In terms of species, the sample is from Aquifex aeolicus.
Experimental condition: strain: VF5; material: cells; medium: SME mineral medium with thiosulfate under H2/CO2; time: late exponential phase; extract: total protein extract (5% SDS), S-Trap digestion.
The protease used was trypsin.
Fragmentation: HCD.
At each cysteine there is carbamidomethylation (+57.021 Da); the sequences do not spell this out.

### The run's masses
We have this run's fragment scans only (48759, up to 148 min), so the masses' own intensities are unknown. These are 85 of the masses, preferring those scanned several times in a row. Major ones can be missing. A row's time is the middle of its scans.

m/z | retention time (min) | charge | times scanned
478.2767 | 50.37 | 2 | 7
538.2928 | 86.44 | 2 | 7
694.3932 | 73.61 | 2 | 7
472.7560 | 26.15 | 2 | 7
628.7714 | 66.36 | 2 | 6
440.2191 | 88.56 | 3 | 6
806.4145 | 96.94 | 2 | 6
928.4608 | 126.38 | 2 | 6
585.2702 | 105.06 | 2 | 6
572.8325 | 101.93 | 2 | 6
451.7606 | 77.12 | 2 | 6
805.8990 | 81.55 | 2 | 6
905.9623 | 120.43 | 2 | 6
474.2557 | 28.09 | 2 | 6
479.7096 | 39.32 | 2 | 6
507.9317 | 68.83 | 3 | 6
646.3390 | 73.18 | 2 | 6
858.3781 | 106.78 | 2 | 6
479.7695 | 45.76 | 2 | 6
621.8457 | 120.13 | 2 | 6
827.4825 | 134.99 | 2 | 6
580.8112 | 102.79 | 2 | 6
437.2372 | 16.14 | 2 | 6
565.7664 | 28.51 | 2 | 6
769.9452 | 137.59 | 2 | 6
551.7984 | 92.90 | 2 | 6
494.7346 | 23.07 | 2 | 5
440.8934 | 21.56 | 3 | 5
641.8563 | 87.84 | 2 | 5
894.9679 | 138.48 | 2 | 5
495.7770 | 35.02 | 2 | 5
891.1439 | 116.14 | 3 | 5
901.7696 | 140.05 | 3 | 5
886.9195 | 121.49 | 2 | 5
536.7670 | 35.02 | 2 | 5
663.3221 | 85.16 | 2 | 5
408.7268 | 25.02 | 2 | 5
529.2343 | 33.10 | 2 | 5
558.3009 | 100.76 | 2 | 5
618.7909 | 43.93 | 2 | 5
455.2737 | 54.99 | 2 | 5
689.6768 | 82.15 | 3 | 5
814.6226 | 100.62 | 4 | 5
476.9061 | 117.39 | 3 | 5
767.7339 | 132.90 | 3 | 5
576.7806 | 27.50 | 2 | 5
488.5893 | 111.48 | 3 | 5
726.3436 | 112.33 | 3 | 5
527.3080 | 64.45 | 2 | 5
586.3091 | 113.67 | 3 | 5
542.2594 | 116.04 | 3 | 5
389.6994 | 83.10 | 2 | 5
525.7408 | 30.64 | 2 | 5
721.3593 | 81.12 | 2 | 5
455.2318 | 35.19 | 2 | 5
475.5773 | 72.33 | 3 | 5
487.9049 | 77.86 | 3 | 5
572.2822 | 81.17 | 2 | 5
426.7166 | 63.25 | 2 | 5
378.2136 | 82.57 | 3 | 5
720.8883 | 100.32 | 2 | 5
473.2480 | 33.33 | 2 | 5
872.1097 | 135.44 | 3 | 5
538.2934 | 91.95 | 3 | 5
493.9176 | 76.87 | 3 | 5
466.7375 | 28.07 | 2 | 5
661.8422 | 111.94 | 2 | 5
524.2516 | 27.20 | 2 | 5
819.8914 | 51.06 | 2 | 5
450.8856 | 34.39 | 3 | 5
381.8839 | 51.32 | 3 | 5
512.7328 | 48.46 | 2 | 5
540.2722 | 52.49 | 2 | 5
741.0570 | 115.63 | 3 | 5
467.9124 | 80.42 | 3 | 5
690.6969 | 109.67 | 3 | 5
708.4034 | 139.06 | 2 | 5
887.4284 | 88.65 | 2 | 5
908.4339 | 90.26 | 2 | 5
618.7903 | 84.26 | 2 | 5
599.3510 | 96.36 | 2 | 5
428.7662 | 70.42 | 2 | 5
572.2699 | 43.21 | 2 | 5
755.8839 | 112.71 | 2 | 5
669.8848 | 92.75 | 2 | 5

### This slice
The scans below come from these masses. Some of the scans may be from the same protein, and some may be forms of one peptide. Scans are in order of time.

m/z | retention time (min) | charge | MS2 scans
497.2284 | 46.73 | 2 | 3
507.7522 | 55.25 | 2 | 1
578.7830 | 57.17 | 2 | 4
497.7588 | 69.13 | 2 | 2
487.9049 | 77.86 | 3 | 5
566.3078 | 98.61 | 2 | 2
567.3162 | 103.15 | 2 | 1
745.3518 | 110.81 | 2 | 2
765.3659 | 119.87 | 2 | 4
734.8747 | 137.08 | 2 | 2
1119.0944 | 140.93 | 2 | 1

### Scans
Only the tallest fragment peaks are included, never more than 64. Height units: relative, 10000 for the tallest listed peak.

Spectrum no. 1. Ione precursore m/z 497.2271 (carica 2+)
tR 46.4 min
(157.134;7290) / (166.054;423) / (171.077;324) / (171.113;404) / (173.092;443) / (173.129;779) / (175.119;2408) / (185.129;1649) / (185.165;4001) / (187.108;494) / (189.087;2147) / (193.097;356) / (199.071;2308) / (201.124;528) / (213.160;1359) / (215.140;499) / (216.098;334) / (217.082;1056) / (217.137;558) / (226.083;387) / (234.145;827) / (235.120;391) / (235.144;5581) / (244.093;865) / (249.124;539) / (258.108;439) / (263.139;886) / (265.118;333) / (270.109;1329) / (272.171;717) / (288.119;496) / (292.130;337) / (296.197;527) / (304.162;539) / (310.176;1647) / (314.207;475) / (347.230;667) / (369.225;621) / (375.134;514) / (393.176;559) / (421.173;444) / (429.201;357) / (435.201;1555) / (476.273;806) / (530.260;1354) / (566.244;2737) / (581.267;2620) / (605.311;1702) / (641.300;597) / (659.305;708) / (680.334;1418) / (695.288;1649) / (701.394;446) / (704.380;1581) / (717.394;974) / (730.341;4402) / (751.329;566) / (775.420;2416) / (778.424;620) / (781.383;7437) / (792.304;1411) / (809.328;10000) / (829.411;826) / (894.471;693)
Likeliest peptide: AINEMMER
Assignment confidence: 0.99
From: nicotinamidase (pncA, O67117)
Matched peaks:
- 175.119: y1
- 304.162: y2
- 435.201: y3
- 566.244: y4
- 695.288: y5
- 809.328: y6
- 185.129: b2
- 792.304: y6-NH3
- 157.134: a2
- 375.134: internal NEM
Apparently also in the isolation window: DTAVEELSK, charge 2, m/z 496.25; its peaks: b2 217.082, y2 234.145, b3 288.119, y3 347.230, y4 476.273, y5 605.311, y6 704.380, y7 775.420

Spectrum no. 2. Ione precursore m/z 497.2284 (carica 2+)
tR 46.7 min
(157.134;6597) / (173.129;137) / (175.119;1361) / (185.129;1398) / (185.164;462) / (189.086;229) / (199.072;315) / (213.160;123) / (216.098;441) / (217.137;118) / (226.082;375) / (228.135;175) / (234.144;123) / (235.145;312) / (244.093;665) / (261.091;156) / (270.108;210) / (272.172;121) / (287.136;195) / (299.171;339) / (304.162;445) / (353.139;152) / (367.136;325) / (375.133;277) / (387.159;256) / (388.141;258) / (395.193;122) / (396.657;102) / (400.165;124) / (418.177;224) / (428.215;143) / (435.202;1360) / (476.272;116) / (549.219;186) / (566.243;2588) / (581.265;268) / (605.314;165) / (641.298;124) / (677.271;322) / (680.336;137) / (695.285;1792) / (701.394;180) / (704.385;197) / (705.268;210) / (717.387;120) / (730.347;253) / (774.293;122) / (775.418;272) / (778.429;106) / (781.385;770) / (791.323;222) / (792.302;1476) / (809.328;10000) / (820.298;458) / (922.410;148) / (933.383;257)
The same precursor as scan 1 and at about the same time. Recurring here: that scan's b2, y1, y2, y3, y4, y5 and y6.
Likeliest peptide: AINEMMER
Assignment confidence: 0.99
From: nicotinamidase (pncA, O67117)
Matched peaks:
- 175.119: y1
- 304.162: y2
- 435.202: y3
- 566.243: y4
- 695.285: y5
- 809.328: y6
- 922.410: y7
- 185.129: b2
- 299.171: b3
- 428.215: b4
- 287.136: y2-NH3
- 418.177: y3-NH3
- 549.219: y4-NH3
- 677.271: y5-H2O
- 791.323: y6-H2O
- 792.302: y6-NH3
- 396.657: y6-NH3++
- 157.134: a2
- 216.098: internal NE-CO
- 226.082: internal NE-H2O
- 228.135: internal IN
- 244.093: internal NE
- 261.091: internal EM
- 375.133: internal NEM
Apparently also in the isolation window: DTAVEELSK, charge 2, m/z 496.25; its peaks: y2 234.144, y4 476.272, y5 605.314, y6 704.385, y7 775.418

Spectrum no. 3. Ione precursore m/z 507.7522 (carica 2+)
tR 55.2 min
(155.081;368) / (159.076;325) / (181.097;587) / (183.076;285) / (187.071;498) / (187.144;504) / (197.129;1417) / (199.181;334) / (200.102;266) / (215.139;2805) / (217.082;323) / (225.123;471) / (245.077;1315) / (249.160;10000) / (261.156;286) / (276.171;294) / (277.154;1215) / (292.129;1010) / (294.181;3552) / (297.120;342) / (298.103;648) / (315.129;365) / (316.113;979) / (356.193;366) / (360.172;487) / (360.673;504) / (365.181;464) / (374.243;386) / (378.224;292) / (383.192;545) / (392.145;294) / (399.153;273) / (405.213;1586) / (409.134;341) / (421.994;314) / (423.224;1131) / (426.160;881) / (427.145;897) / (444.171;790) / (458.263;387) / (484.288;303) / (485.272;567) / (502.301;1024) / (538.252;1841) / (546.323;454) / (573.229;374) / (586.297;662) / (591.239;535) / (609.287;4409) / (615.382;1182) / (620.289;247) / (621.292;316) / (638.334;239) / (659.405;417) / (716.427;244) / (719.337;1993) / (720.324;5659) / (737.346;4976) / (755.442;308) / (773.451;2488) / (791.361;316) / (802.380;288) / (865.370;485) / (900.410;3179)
Likeliest peptide: not identified
Several fragments fit a peptide of similar m/z: LYQADEFK, charge 2, m/z 507.25; its peaks: b2 277.154, y2 294.181, b3 405.213, y3 423.224, y4 538.252, y5 609.287, b6 720.324, y6 737.346, y7 900.410

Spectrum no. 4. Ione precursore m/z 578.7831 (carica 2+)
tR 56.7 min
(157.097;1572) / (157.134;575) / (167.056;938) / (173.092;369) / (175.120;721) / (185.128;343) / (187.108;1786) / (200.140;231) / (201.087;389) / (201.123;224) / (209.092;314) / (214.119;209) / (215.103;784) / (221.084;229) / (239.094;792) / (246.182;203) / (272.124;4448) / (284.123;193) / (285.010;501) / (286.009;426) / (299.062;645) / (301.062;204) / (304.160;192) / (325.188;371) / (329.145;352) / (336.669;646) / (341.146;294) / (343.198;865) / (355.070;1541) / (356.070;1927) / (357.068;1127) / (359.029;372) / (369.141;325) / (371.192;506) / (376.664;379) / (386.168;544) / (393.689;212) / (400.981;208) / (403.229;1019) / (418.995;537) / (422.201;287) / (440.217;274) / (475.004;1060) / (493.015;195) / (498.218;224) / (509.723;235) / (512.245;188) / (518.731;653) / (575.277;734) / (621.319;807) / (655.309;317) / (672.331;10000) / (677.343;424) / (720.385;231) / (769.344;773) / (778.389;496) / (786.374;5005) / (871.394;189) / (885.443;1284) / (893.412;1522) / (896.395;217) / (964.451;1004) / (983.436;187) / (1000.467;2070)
Likeliest peptide: GVDVNPGDVER
Assignment confidence: 0.99
From: nicotinamidase (pncA, O67117)
Matched peaks:
- 175.120: y1
- 304.160: y2
- 403.229: y3
- 575.277: y5
- 672.331: y6
- 336.669: y6++
- 786.374: y7
- 393.689: y7++
- 885.443: y8
- 1000.467: y9
- 157.097: b2
- 272.124: b3
- 371.192: b4
- 655.309: y6-NH3
- 769.344: y7-NH3
- 983.436: y9-NH3
- 343.198: a4
- 187.108: internal VD-CO
- 214.119: internal VN
- 215.103: internal VD
- 329.145: internal DVN
- 498.218: internal PGDVE

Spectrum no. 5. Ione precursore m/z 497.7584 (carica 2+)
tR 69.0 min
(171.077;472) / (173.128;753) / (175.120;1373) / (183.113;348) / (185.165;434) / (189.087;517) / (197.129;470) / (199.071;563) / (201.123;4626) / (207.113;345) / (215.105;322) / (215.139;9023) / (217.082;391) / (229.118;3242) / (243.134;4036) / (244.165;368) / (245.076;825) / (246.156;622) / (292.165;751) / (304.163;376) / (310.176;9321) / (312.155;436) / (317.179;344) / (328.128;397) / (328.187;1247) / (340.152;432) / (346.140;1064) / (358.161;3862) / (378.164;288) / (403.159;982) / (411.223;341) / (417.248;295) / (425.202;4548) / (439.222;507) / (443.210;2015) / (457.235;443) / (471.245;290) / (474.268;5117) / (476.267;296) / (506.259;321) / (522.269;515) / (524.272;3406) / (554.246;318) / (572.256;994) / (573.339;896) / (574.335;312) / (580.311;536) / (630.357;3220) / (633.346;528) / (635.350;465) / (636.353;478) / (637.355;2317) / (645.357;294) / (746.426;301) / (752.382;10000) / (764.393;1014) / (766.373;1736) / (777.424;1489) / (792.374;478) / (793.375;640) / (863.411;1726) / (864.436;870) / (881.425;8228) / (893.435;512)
Likeliest peptide: IEDIVDYK
Assignment confidence: 0.99
From: nicotinamidase (pncA, O67117)
Matched peaks:
- 310.176: y2
- 425.202: y3
- 524.272: y4
- 637.355: y5
- 752.382: y6
- 881.425: y7
- 243.134: b2
- 358.161: b3
- 471.245: b4
- 292.165: y2-H2O
- 506.259: y4-H2O
- 863.411: y7-H2O
- 340.152: b3-H2O
- 215.139: a2
- 201.123: internal DI-CO
- 215.105: internal VD
- 229.118: internal DI
- 245.076: internal ED
- 328.187: internal DIV
- 378.164: internal VDY
Apparently also in the isolation window: ESFGVGIER, charge 2, m/z 497.25; its peaks: y1 175.120, b2 217.082, y2 304.163, y3 417.248, y4 474.268, y5 573.339, y6 630.357, y7 777.424

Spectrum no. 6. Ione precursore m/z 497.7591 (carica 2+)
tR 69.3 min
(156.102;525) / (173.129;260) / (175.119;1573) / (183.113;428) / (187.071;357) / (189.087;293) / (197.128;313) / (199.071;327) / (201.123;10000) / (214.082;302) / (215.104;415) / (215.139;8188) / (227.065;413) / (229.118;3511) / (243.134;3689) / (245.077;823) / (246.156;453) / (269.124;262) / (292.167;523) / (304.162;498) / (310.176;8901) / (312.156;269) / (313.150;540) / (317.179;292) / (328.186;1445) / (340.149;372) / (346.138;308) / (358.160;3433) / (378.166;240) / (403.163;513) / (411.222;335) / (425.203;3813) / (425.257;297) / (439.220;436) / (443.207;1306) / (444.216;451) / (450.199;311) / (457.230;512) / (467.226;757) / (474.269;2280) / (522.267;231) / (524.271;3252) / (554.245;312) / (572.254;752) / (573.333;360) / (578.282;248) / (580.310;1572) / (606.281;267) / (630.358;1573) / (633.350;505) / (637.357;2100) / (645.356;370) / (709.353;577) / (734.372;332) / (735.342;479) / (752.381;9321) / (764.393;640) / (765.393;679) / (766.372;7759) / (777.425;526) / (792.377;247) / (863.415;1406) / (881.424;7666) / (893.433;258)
The same precursor as scan 5 and at about the same time. The peaks in common include that scan's b2, b3, y2, y3, y4, y5, y6 and y7.
Likeliest peptide: IEDIVDYK
Assignment confidence: 0.99
From: nicotinamidase (pncA, O67117)
Matched peaks:
- 310.176: y2
- 425.203: y3
- 524.271: y4
- 637.357: y5
- 752.381: y6
- 881.424: y7
- 243.134: b2
- 358.160: b3
- 292.167: y2-H2O
- 734.372: y6-H2O
- 863.415: y7-H2O
- 340.149: b3-H2O
- 215.139: a2
- 201.123: internal DI-CO
- 215.104: internal VD
- 227.065: internal ED-H2O
- 229.118: internal DI
- 245.077: internal ED
- 328.186: internal DIV
- 378.166: internal VDY
- 457.230: internal EDIV

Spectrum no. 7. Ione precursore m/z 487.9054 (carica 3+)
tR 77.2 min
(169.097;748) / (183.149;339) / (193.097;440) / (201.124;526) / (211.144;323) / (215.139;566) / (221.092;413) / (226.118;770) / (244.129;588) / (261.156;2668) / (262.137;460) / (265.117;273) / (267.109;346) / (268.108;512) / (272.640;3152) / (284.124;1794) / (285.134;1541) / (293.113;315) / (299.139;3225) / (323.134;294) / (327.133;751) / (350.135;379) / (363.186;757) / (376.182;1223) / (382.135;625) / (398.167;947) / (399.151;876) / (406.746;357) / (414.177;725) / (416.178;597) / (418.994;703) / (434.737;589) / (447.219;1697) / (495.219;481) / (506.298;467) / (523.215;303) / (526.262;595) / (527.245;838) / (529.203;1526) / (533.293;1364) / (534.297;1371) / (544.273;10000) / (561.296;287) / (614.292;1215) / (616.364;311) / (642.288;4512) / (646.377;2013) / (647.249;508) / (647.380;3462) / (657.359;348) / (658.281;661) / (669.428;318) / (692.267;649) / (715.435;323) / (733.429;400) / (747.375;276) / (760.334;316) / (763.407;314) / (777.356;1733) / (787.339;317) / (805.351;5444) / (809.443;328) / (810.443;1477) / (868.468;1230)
Likeliest peptide: FHEDLYIPADNK
Assignment confidence: 0.99
From: nicotinamidase (pncA, O67117)
Matched peaks:
- 261.156: y2
- 376.182: y3
- 447.219: y4
- 544.273: y5
- 272.640: y5++
- 657.359: y6
- 285.134: b2
- 414.177: b3
- 529.203: b4
- 642.288: b5
- 805.351: b6
- 244.129: y2-NH3
- 526.262: y5-H2O
- 527.245: y5-NH3
- 787.339: b6-H2O
- 614.292: a5
- 777.356: a6
- 169.097: internal PA
- 183.149: internal IP-CO
- 211.144: internal IP
- 267.109: internal HE
- 284.124: internal PAD
- 382.135: internal HED
- 398.167: internal PADN
- 495.219: internal HEDL

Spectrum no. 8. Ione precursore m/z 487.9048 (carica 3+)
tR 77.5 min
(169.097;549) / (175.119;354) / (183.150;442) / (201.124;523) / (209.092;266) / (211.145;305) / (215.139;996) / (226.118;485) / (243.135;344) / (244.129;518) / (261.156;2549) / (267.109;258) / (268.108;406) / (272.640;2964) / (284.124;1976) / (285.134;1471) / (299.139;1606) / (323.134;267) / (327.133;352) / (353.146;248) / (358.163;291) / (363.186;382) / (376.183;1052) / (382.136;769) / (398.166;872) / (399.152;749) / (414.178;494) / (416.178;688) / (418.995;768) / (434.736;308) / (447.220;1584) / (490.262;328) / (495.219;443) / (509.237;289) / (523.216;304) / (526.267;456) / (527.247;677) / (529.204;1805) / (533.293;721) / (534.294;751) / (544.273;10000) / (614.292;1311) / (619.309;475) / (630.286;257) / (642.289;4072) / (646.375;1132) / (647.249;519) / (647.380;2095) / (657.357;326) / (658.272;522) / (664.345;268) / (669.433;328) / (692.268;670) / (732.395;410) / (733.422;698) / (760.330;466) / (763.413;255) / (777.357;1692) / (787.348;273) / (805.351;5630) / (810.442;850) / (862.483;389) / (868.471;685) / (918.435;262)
The same precursor as scan 7 and at about the same time. The peaks in common include scan 7's b5, b6, y2, y3, y4, y5, y5++ and y6.
Likeliest peptide: FHEDLYIPADNK
Assignment confidence: 0.99
From: nicotinamidase (pncA, O67117)
Matched peaks:
- 261.156: y2
- 376.183: y3
- 447.220: y4
- 544.273: y5
- 272.640: y5++
- 657.357: y6
- 285.134: b2
- 414.178: b3
- 529.204: b4
- 642.289: b5
- 805.351: b6
- 918.435: b7
- 244.129: y2-NH3
- 526.267: y5-H2O
- 527.247: y5-NH3
- 787.348: b6-H2O
- 614.292: a5
- 777.357: a6
- 169.097: internal PA
- 183.150: internal IP-CO
- 211.145: internal IP
- 267.109: internal HE
- 284.124: internal PAD
- 358.163: internal EDL
- 382.136: internal HED
- 398.166: internal PADN
- 495.219: internal HEDL

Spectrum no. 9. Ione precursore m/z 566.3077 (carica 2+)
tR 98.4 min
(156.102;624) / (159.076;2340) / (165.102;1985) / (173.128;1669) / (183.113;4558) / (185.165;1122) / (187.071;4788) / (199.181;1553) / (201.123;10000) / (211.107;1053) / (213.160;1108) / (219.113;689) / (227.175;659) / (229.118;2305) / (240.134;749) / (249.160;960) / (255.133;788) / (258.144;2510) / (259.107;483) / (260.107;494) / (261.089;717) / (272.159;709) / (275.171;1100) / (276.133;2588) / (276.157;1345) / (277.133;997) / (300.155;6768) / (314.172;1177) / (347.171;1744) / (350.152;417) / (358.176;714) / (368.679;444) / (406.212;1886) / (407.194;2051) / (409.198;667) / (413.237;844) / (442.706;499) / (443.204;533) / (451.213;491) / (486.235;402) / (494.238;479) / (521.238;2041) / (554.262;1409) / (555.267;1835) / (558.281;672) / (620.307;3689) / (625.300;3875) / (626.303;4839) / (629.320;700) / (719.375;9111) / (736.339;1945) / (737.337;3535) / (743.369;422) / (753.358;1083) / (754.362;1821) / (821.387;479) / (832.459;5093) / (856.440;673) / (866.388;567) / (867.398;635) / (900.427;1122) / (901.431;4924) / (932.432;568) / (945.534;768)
Likeliest peptide: DALIVVDMQK
Assignment confidence: 0.99
From: nicotinamidase (pncA, O67117)
Matched peaks:
- 275.171: y2
- 406.212: y3
- 521.238: y4
- 620.307: y5
- 719.375: y6
- 832.459: y7
- 945.534: y8
- 187.071: b2
- 300.155: b3
- 413.237: b4
- 258.144: y2-NH3
- 159.076: a2
- 272.159: a3
- 314.172: internal VVD
Apparently also in the isolation window: EVFQAFMEK, charge 2, m/z 564.77; its peaks: b2 229.118, y2 276.157, y3 407.194, y4 554.262, y5 625.300, y6 753.358, y7 900.427

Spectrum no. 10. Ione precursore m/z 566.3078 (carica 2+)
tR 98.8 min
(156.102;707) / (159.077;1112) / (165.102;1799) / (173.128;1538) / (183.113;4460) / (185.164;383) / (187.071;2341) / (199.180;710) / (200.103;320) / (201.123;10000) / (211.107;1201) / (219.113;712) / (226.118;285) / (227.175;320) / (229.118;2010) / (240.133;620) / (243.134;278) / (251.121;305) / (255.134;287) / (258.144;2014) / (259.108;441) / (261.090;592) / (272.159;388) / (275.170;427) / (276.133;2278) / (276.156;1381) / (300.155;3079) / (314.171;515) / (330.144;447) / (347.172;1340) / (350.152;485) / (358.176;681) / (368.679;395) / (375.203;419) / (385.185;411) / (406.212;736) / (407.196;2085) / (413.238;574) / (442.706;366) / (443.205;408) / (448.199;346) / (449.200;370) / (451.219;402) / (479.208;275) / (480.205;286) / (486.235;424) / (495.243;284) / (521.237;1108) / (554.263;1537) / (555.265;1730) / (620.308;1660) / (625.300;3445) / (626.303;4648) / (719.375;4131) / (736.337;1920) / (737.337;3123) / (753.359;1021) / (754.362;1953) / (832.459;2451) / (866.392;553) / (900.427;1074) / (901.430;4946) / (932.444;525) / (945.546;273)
The same precursor as scan 9 and at about the same time. The peaks in common include that scan's b4, y2, y3, y4, y5, y6, y7 and y8.
Likeliest peptide: DALIVVDMQK
Assignment confidence: 0.99
From: nicotinamidase (pncA, O67117)
Matched peaks:
- 275.170: y2
- 406.212: y3
- 521.237: y4
- 620.308: y5
- 719.375: y6
- 832.459: y7
- 945.546: y8
- 187.071: b2
- 300.155: b3
- 413.238: b4
- 258.144: y2-NH3
- 159.077: a2
- 272.159: a3
- 314.171: internal VVD
Apparently also in the isolation window: EVFQAFMEK, charge 2, m/z 564.77; its peaks: b2 229.118, y2 276.156, y3 407.196, y4 554.263, y5 625.300, y6 753.359, y7 900.427

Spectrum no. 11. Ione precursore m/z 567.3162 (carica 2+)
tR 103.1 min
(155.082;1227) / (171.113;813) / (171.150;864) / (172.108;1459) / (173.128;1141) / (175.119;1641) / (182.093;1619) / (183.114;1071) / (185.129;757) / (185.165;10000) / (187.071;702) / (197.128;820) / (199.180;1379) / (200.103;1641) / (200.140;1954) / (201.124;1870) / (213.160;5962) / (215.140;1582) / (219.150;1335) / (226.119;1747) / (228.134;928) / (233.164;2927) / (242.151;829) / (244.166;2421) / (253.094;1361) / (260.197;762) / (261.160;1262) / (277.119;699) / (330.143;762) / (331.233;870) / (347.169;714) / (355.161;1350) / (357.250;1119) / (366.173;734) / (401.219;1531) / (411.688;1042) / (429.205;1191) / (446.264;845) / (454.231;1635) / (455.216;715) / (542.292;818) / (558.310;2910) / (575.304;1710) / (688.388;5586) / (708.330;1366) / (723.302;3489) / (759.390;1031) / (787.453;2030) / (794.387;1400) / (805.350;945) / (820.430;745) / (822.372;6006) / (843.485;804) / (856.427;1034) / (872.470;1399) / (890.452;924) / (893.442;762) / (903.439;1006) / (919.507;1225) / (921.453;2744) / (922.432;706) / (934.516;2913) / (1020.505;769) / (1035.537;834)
Likeliest peptide: QAFVLEDAIK
Assignment confidence: 0.99
From: nicotinamidase (pncA, O67117)
Matched peaks:
- 260.197: y2
- 331.233: y3
- 446.264: y4
- 575.304: y5
- 688.388: y6
- 787.453: y7
- 934.516: y8
- 200.103: b2
- 347.169: b3
- 182.093: b2-H2O
- 330.143: b3-NH3
- 429.205: b4-NH3
- 542.292: b5-NH3
- 856.427: b8-H2O
- 172.108: a2
- 558.310: p-H2O++

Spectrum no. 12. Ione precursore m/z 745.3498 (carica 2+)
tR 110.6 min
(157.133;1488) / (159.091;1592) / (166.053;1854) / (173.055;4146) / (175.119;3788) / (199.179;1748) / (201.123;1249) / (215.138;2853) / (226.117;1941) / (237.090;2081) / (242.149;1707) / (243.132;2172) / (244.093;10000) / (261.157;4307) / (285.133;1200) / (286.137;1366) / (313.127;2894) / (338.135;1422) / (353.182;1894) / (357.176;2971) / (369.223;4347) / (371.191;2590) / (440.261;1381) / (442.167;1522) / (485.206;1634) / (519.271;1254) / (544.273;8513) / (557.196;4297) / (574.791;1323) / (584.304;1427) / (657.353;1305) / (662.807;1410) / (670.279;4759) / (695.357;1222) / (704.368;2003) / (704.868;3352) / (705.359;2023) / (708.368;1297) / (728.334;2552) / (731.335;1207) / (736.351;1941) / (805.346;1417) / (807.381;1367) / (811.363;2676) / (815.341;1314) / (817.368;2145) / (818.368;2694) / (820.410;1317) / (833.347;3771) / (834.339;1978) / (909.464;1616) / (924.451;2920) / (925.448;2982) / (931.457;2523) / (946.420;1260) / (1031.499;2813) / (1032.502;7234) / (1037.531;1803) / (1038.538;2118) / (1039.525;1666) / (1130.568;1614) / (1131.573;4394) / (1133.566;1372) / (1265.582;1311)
Compared with scan 7, the neutral mass is about 27.99 Da heavier. The peaks in common include that scan's y2, y5 and y6. Shifted by that mass: that scan's b2 to 313.127, b3 to 442.167, b4 to 557.196, b5 to 670.279, b6 to 833.347.
Likeliest peptide: (+27.99)-FHEDLYIPADNK
Assignment confidence: 0.90
From: nicotinamidase (pncA, O67117)
Matched peaks:
- 261.157: y2
- 544.273: y5
- 657.353: y6
- 820.410: y7
- 313.127: b2
- 442.167: b3
- 557.196: b4
- 670.279: b5
- 833.347: b6
- 946.420: b7
- 1031.499: y9-NH3
- 815.341: b6-H2O
- 285.133: a2
- 805.346: a6
- 736.351: p-H2O++

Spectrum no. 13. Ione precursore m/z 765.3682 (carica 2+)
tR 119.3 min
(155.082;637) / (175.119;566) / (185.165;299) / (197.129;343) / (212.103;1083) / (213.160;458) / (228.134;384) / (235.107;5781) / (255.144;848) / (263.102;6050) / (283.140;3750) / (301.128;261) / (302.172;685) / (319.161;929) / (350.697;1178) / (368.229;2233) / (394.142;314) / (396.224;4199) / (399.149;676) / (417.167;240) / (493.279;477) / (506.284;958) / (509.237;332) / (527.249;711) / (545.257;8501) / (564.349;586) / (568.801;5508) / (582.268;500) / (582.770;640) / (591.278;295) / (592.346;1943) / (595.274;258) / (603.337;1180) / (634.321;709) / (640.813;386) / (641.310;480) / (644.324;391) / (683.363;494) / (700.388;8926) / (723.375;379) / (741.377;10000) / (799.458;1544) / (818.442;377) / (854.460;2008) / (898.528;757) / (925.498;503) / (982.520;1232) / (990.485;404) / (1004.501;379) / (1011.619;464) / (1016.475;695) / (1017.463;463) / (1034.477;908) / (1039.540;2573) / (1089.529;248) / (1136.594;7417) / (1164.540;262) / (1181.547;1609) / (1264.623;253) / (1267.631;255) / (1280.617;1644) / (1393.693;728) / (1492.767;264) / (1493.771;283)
Likeliest peptide: DFMPGGALPVPEGDK
Assignment confidence: 0.99
From: nicotinamidase (pncA, O67117)
Matched peaks:
- 319.161: y3
- 545.257: y5
- 644.324: y6
- 741.377: y7
- 854.460: y8
- 925.498: y9
- 982.520: y10
- 1039.540: y11
- 1136.594: y12
- 568.801: y12++
- 1267.631: y13
- 634.321: y13++
- 263.102: b2
- 394.142: b3
- 527.249: y5-H2O
- 235.107: a2
- 155.082: internal PG
- 197.129: internal PV
- 212.103: internal PGG
- 283.140: internal PGGA
- 396.224: internal PGGAL
- 399.149: internal PEGD
- 493.279: internal PGGALP
- 595.274: internal PVPEGD
Apparently also in the isolation window: KVENFEEGTFVLVVPPPPHR, charge 3, m/z 764.41; its peaks: y1 175.119, y4 506.284, y5 603.337, y6 700.388, y7 799.458, y8 898.528, b9 1034.477, b10 1181.547, b11 1280.617, b12 1393.693, b13 1492.767

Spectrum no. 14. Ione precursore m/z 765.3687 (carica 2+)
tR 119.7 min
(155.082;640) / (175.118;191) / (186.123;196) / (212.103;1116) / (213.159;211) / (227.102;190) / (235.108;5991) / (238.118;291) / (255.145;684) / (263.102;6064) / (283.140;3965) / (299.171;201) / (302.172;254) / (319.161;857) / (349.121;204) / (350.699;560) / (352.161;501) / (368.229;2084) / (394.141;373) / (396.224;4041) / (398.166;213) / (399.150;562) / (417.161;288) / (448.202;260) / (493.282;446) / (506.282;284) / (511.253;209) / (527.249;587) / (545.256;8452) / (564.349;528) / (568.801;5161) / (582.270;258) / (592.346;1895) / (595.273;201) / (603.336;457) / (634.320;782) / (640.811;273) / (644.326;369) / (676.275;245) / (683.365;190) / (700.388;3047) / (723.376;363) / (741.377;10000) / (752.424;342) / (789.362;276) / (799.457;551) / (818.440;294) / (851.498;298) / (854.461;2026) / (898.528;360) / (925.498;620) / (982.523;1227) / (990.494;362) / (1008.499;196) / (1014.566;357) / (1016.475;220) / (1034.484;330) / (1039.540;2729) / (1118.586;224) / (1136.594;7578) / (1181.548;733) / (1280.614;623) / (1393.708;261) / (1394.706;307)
Same precursor as scan 13 and at about the same time. Shared peaks include scan 13's y7, y8, y9, y10, y11, y12, y12++ and y13++.
Likeliest peptide: DFMPGGALPVPEGDK
Assignment confidence: 0.99
From: nicotinamidase (pncA, O67117)
Matched peaks:
- 319.161: y3
- 448.202: y4
- 545.256: y5
- 644.326: y6
- 741.377: y7
- 854.461: y8
- 925.498: y9
- 982.523: y10
- 1039.540: y11
- 1136.594: y12
- 568.801: y12++
- 634.320: y13++
- 263.102: b2
- 394.141: b3
- 676.275: b7
- 789.362: b8
- 527.249: y5-H2O
- 1118.586: y12-H2O
- 235.108: a2
- 155.082: internal PG
- 212.103: internal PGG
- 227.102: internal PE
- 283.140: internal PGGA
- 299.171: internal GGAL
- 396.224: internal PGGAL
- 399.150: internal PEGD
- 595.273: internal PVPEGD
Apparently also in the isolation window: KVENFEEGTFVLVVPPPPHR, charge 3, m/z 764.41; its peaks: y1 175.118, y4 506.282, y5 603.336, y6 700.388, y7 799.457, y8 898.528, b9 1034.484, b10 1181.548, b11 1280.614

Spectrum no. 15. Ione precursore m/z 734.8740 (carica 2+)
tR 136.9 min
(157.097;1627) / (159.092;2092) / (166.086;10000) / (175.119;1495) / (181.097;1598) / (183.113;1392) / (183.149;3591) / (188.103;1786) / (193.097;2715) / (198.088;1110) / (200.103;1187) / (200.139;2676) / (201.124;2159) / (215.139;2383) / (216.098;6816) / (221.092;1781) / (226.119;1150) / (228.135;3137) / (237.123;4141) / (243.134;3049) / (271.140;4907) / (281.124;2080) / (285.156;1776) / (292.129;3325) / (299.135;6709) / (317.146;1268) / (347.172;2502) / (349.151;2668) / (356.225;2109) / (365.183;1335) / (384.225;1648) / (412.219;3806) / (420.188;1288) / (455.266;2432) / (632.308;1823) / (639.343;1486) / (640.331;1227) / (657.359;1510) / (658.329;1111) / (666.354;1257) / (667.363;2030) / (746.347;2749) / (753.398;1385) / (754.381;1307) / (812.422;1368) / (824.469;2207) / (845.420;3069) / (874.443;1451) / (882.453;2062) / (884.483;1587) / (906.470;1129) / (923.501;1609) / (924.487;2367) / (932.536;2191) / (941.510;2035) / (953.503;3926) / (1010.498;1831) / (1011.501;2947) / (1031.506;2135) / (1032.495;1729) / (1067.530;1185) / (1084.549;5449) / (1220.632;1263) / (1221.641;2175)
Likeliest peptide: NTTIGGINLGYQAF
Assignment confidence: 0.99
From: nicotinamidase (pncA, O67117)
Matched peaks:
- 166.086: y1
- 237.123: y2
- 365.183: y3
- 216.098: b2
- 317.146: b3
- 657.359: b7
- 884.483: b9
- 941.510: b10
- 347.172: y3-H2O
- 198.088: b2-H2O
- 299.135: b3-H2O
- 412.219: b4-H2O
- 639.343: b7-H2O
- 640.331: b7-NH3
- 753.398: b8-H2O
- 754.381: b8-NH3
- 923.501: b10-H2O
- 924.487: b10-NH3
- 188.103: a2
- 228.135: internal IGG
- 285.156: internal GIN
- 349.151: internal GYQ
- 420.188: internal GYQA

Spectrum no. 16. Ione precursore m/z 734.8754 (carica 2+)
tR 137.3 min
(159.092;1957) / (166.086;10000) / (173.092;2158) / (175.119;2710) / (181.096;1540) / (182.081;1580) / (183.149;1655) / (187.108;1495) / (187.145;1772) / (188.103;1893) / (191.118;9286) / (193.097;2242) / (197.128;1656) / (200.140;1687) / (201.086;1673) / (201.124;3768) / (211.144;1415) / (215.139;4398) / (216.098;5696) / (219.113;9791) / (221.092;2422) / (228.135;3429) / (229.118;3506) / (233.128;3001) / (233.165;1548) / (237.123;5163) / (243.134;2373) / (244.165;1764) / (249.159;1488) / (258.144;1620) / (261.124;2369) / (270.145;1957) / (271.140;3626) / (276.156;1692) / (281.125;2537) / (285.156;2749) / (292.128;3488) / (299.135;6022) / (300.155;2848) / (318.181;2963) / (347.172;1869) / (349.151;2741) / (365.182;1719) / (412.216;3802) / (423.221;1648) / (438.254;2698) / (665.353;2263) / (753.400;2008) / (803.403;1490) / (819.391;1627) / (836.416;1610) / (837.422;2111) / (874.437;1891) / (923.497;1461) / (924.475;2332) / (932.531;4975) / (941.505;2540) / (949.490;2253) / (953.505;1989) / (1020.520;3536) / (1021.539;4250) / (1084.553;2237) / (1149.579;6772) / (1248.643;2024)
The same precursor as scan 15 and at about the same time. Recurring here: scan 15's b2, b10, y1, y2 and y3.
Likeliest peptide: NTTIGGINLGYQAF
Assignment confidence: 0.90
From: nicotinamidase (pncA, O67117)
Matched peaks:
- 166.086: y1
- 237.123: y2
- 365.182: y3
- 216.098: b2
- 941.505: b10
- 219.113: y2-H2O
- 347.172: y3-H2O
- 299.135: b3-H2O
- 412.216: b4-H2O
- 923.497: b10-H2O
- 924.475: b10-NH3
- 188.103: a2
- 228.135: internal IGG
- 285.156: internal GIN
- 349.151: internal GYQ

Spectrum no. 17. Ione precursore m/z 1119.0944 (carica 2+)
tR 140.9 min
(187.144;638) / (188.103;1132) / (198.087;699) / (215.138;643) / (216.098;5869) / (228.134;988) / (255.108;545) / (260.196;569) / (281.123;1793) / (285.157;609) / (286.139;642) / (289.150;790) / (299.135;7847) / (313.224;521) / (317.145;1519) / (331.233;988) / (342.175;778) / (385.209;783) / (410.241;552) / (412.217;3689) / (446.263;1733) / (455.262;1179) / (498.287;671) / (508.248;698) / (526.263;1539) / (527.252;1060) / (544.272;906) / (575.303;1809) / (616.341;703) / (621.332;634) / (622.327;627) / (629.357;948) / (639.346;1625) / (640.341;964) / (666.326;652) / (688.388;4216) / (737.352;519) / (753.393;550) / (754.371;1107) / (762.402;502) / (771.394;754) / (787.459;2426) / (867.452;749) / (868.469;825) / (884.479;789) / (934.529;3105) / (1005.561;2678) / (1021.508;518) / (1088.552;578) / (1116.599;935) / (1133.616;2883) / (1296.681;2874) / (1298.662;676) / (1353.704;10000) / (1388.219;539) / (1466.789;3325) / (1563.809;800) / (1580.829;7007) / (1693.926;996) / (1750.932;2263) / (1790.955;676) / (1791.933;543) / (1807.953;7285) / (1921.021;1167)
Compared with scan 16, the neutral mass is about 768.44 Da heavier. Shared peaks include that scan's b2. Shifted by that mass: scan 16's y1 to 934.529 (y8 here), y2 to 1005.561 (y9 here), y3 to 1133.616 (y10 here).
Likeliest peptide: NTTIGGINLGYQAFVLEDAIK
Assignment confidence: 0.99
From: nicotinamidase (pncA, O67117)
Matched peaks:
- 260.196: y2
- 331.233: y3
- 446.263: y4
- 575.303: y5
- 688.388: y6
- 787.459: y7
- 934.529: y8
- 1005.561: y9
- 1133.616: y10
- 1296.681: y11
- 1353.704: y12
- 1466.789: y13
- 1580.829: y14
- 1693.926: y15
- 1750.932: y16
- 1807.953: y17
- 1921.021: y18
- 216.098: b2
- 317.145: b3
- 544.272: b6
- 771.394: b8
- 884.479: b9
- 1791.933: b17
- 313.224: y3-H2O
- 1116.599: y10-NH3
- 1563.809: y14-NH3
- 198.087: b2-H2O
- 299.135: b3-H2O
- 412.217: b4-H2O
- 526.263: b6-H2O
- 639.346: b7-H2O
- 753.393: b8-H2O
- 754.371: b8-NH3
- 867.452: b9-NH3
- 188.103: a2
- 289.150: a3
- 187.144: internal TI-CO
- 215.138: internal TI
- 228.134: internal IN
- 285.157: internal GIN
- 342.175: internal GGIN

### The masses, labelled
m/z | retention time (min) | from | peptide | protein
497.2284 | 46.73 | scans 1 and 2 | AINEMMER | pncA
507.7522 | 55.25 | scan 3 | unknown | -
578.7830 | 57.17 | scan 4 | GVDVNPGDVER | pncA
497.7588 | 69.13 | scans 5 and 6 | IEDIVDYK | pncA
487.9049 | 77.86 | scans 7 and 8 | FHEDLYIPADNK | pncA
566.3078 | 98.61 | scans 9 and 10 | DALIVVDMQK | pncA
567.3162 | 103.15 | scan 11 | QAFVLEDAIK | pncA
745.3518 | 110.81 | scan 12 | (+27.99)-FHEDLYIPADNK | pncA
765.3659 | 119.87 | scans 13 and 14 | DFMPGGALPVPEGDK | pncA
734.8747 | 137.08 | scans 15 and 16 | NTTIGGINLGYQAF | pncA
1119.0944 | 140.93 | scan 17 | NTTIGGINLGYQAFVLEDAIK | pncA

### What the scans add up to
- Scans 1, 2, 4, 5, 6, 7, 8, 9, 10, 11, 12, 13, 14, 15, 16 and 17: 9 peptides of nicotinamidase (pncA, O67117). These scans cover residues 9-33, 86-97, 144-183 and 190-197 of its 198 residues.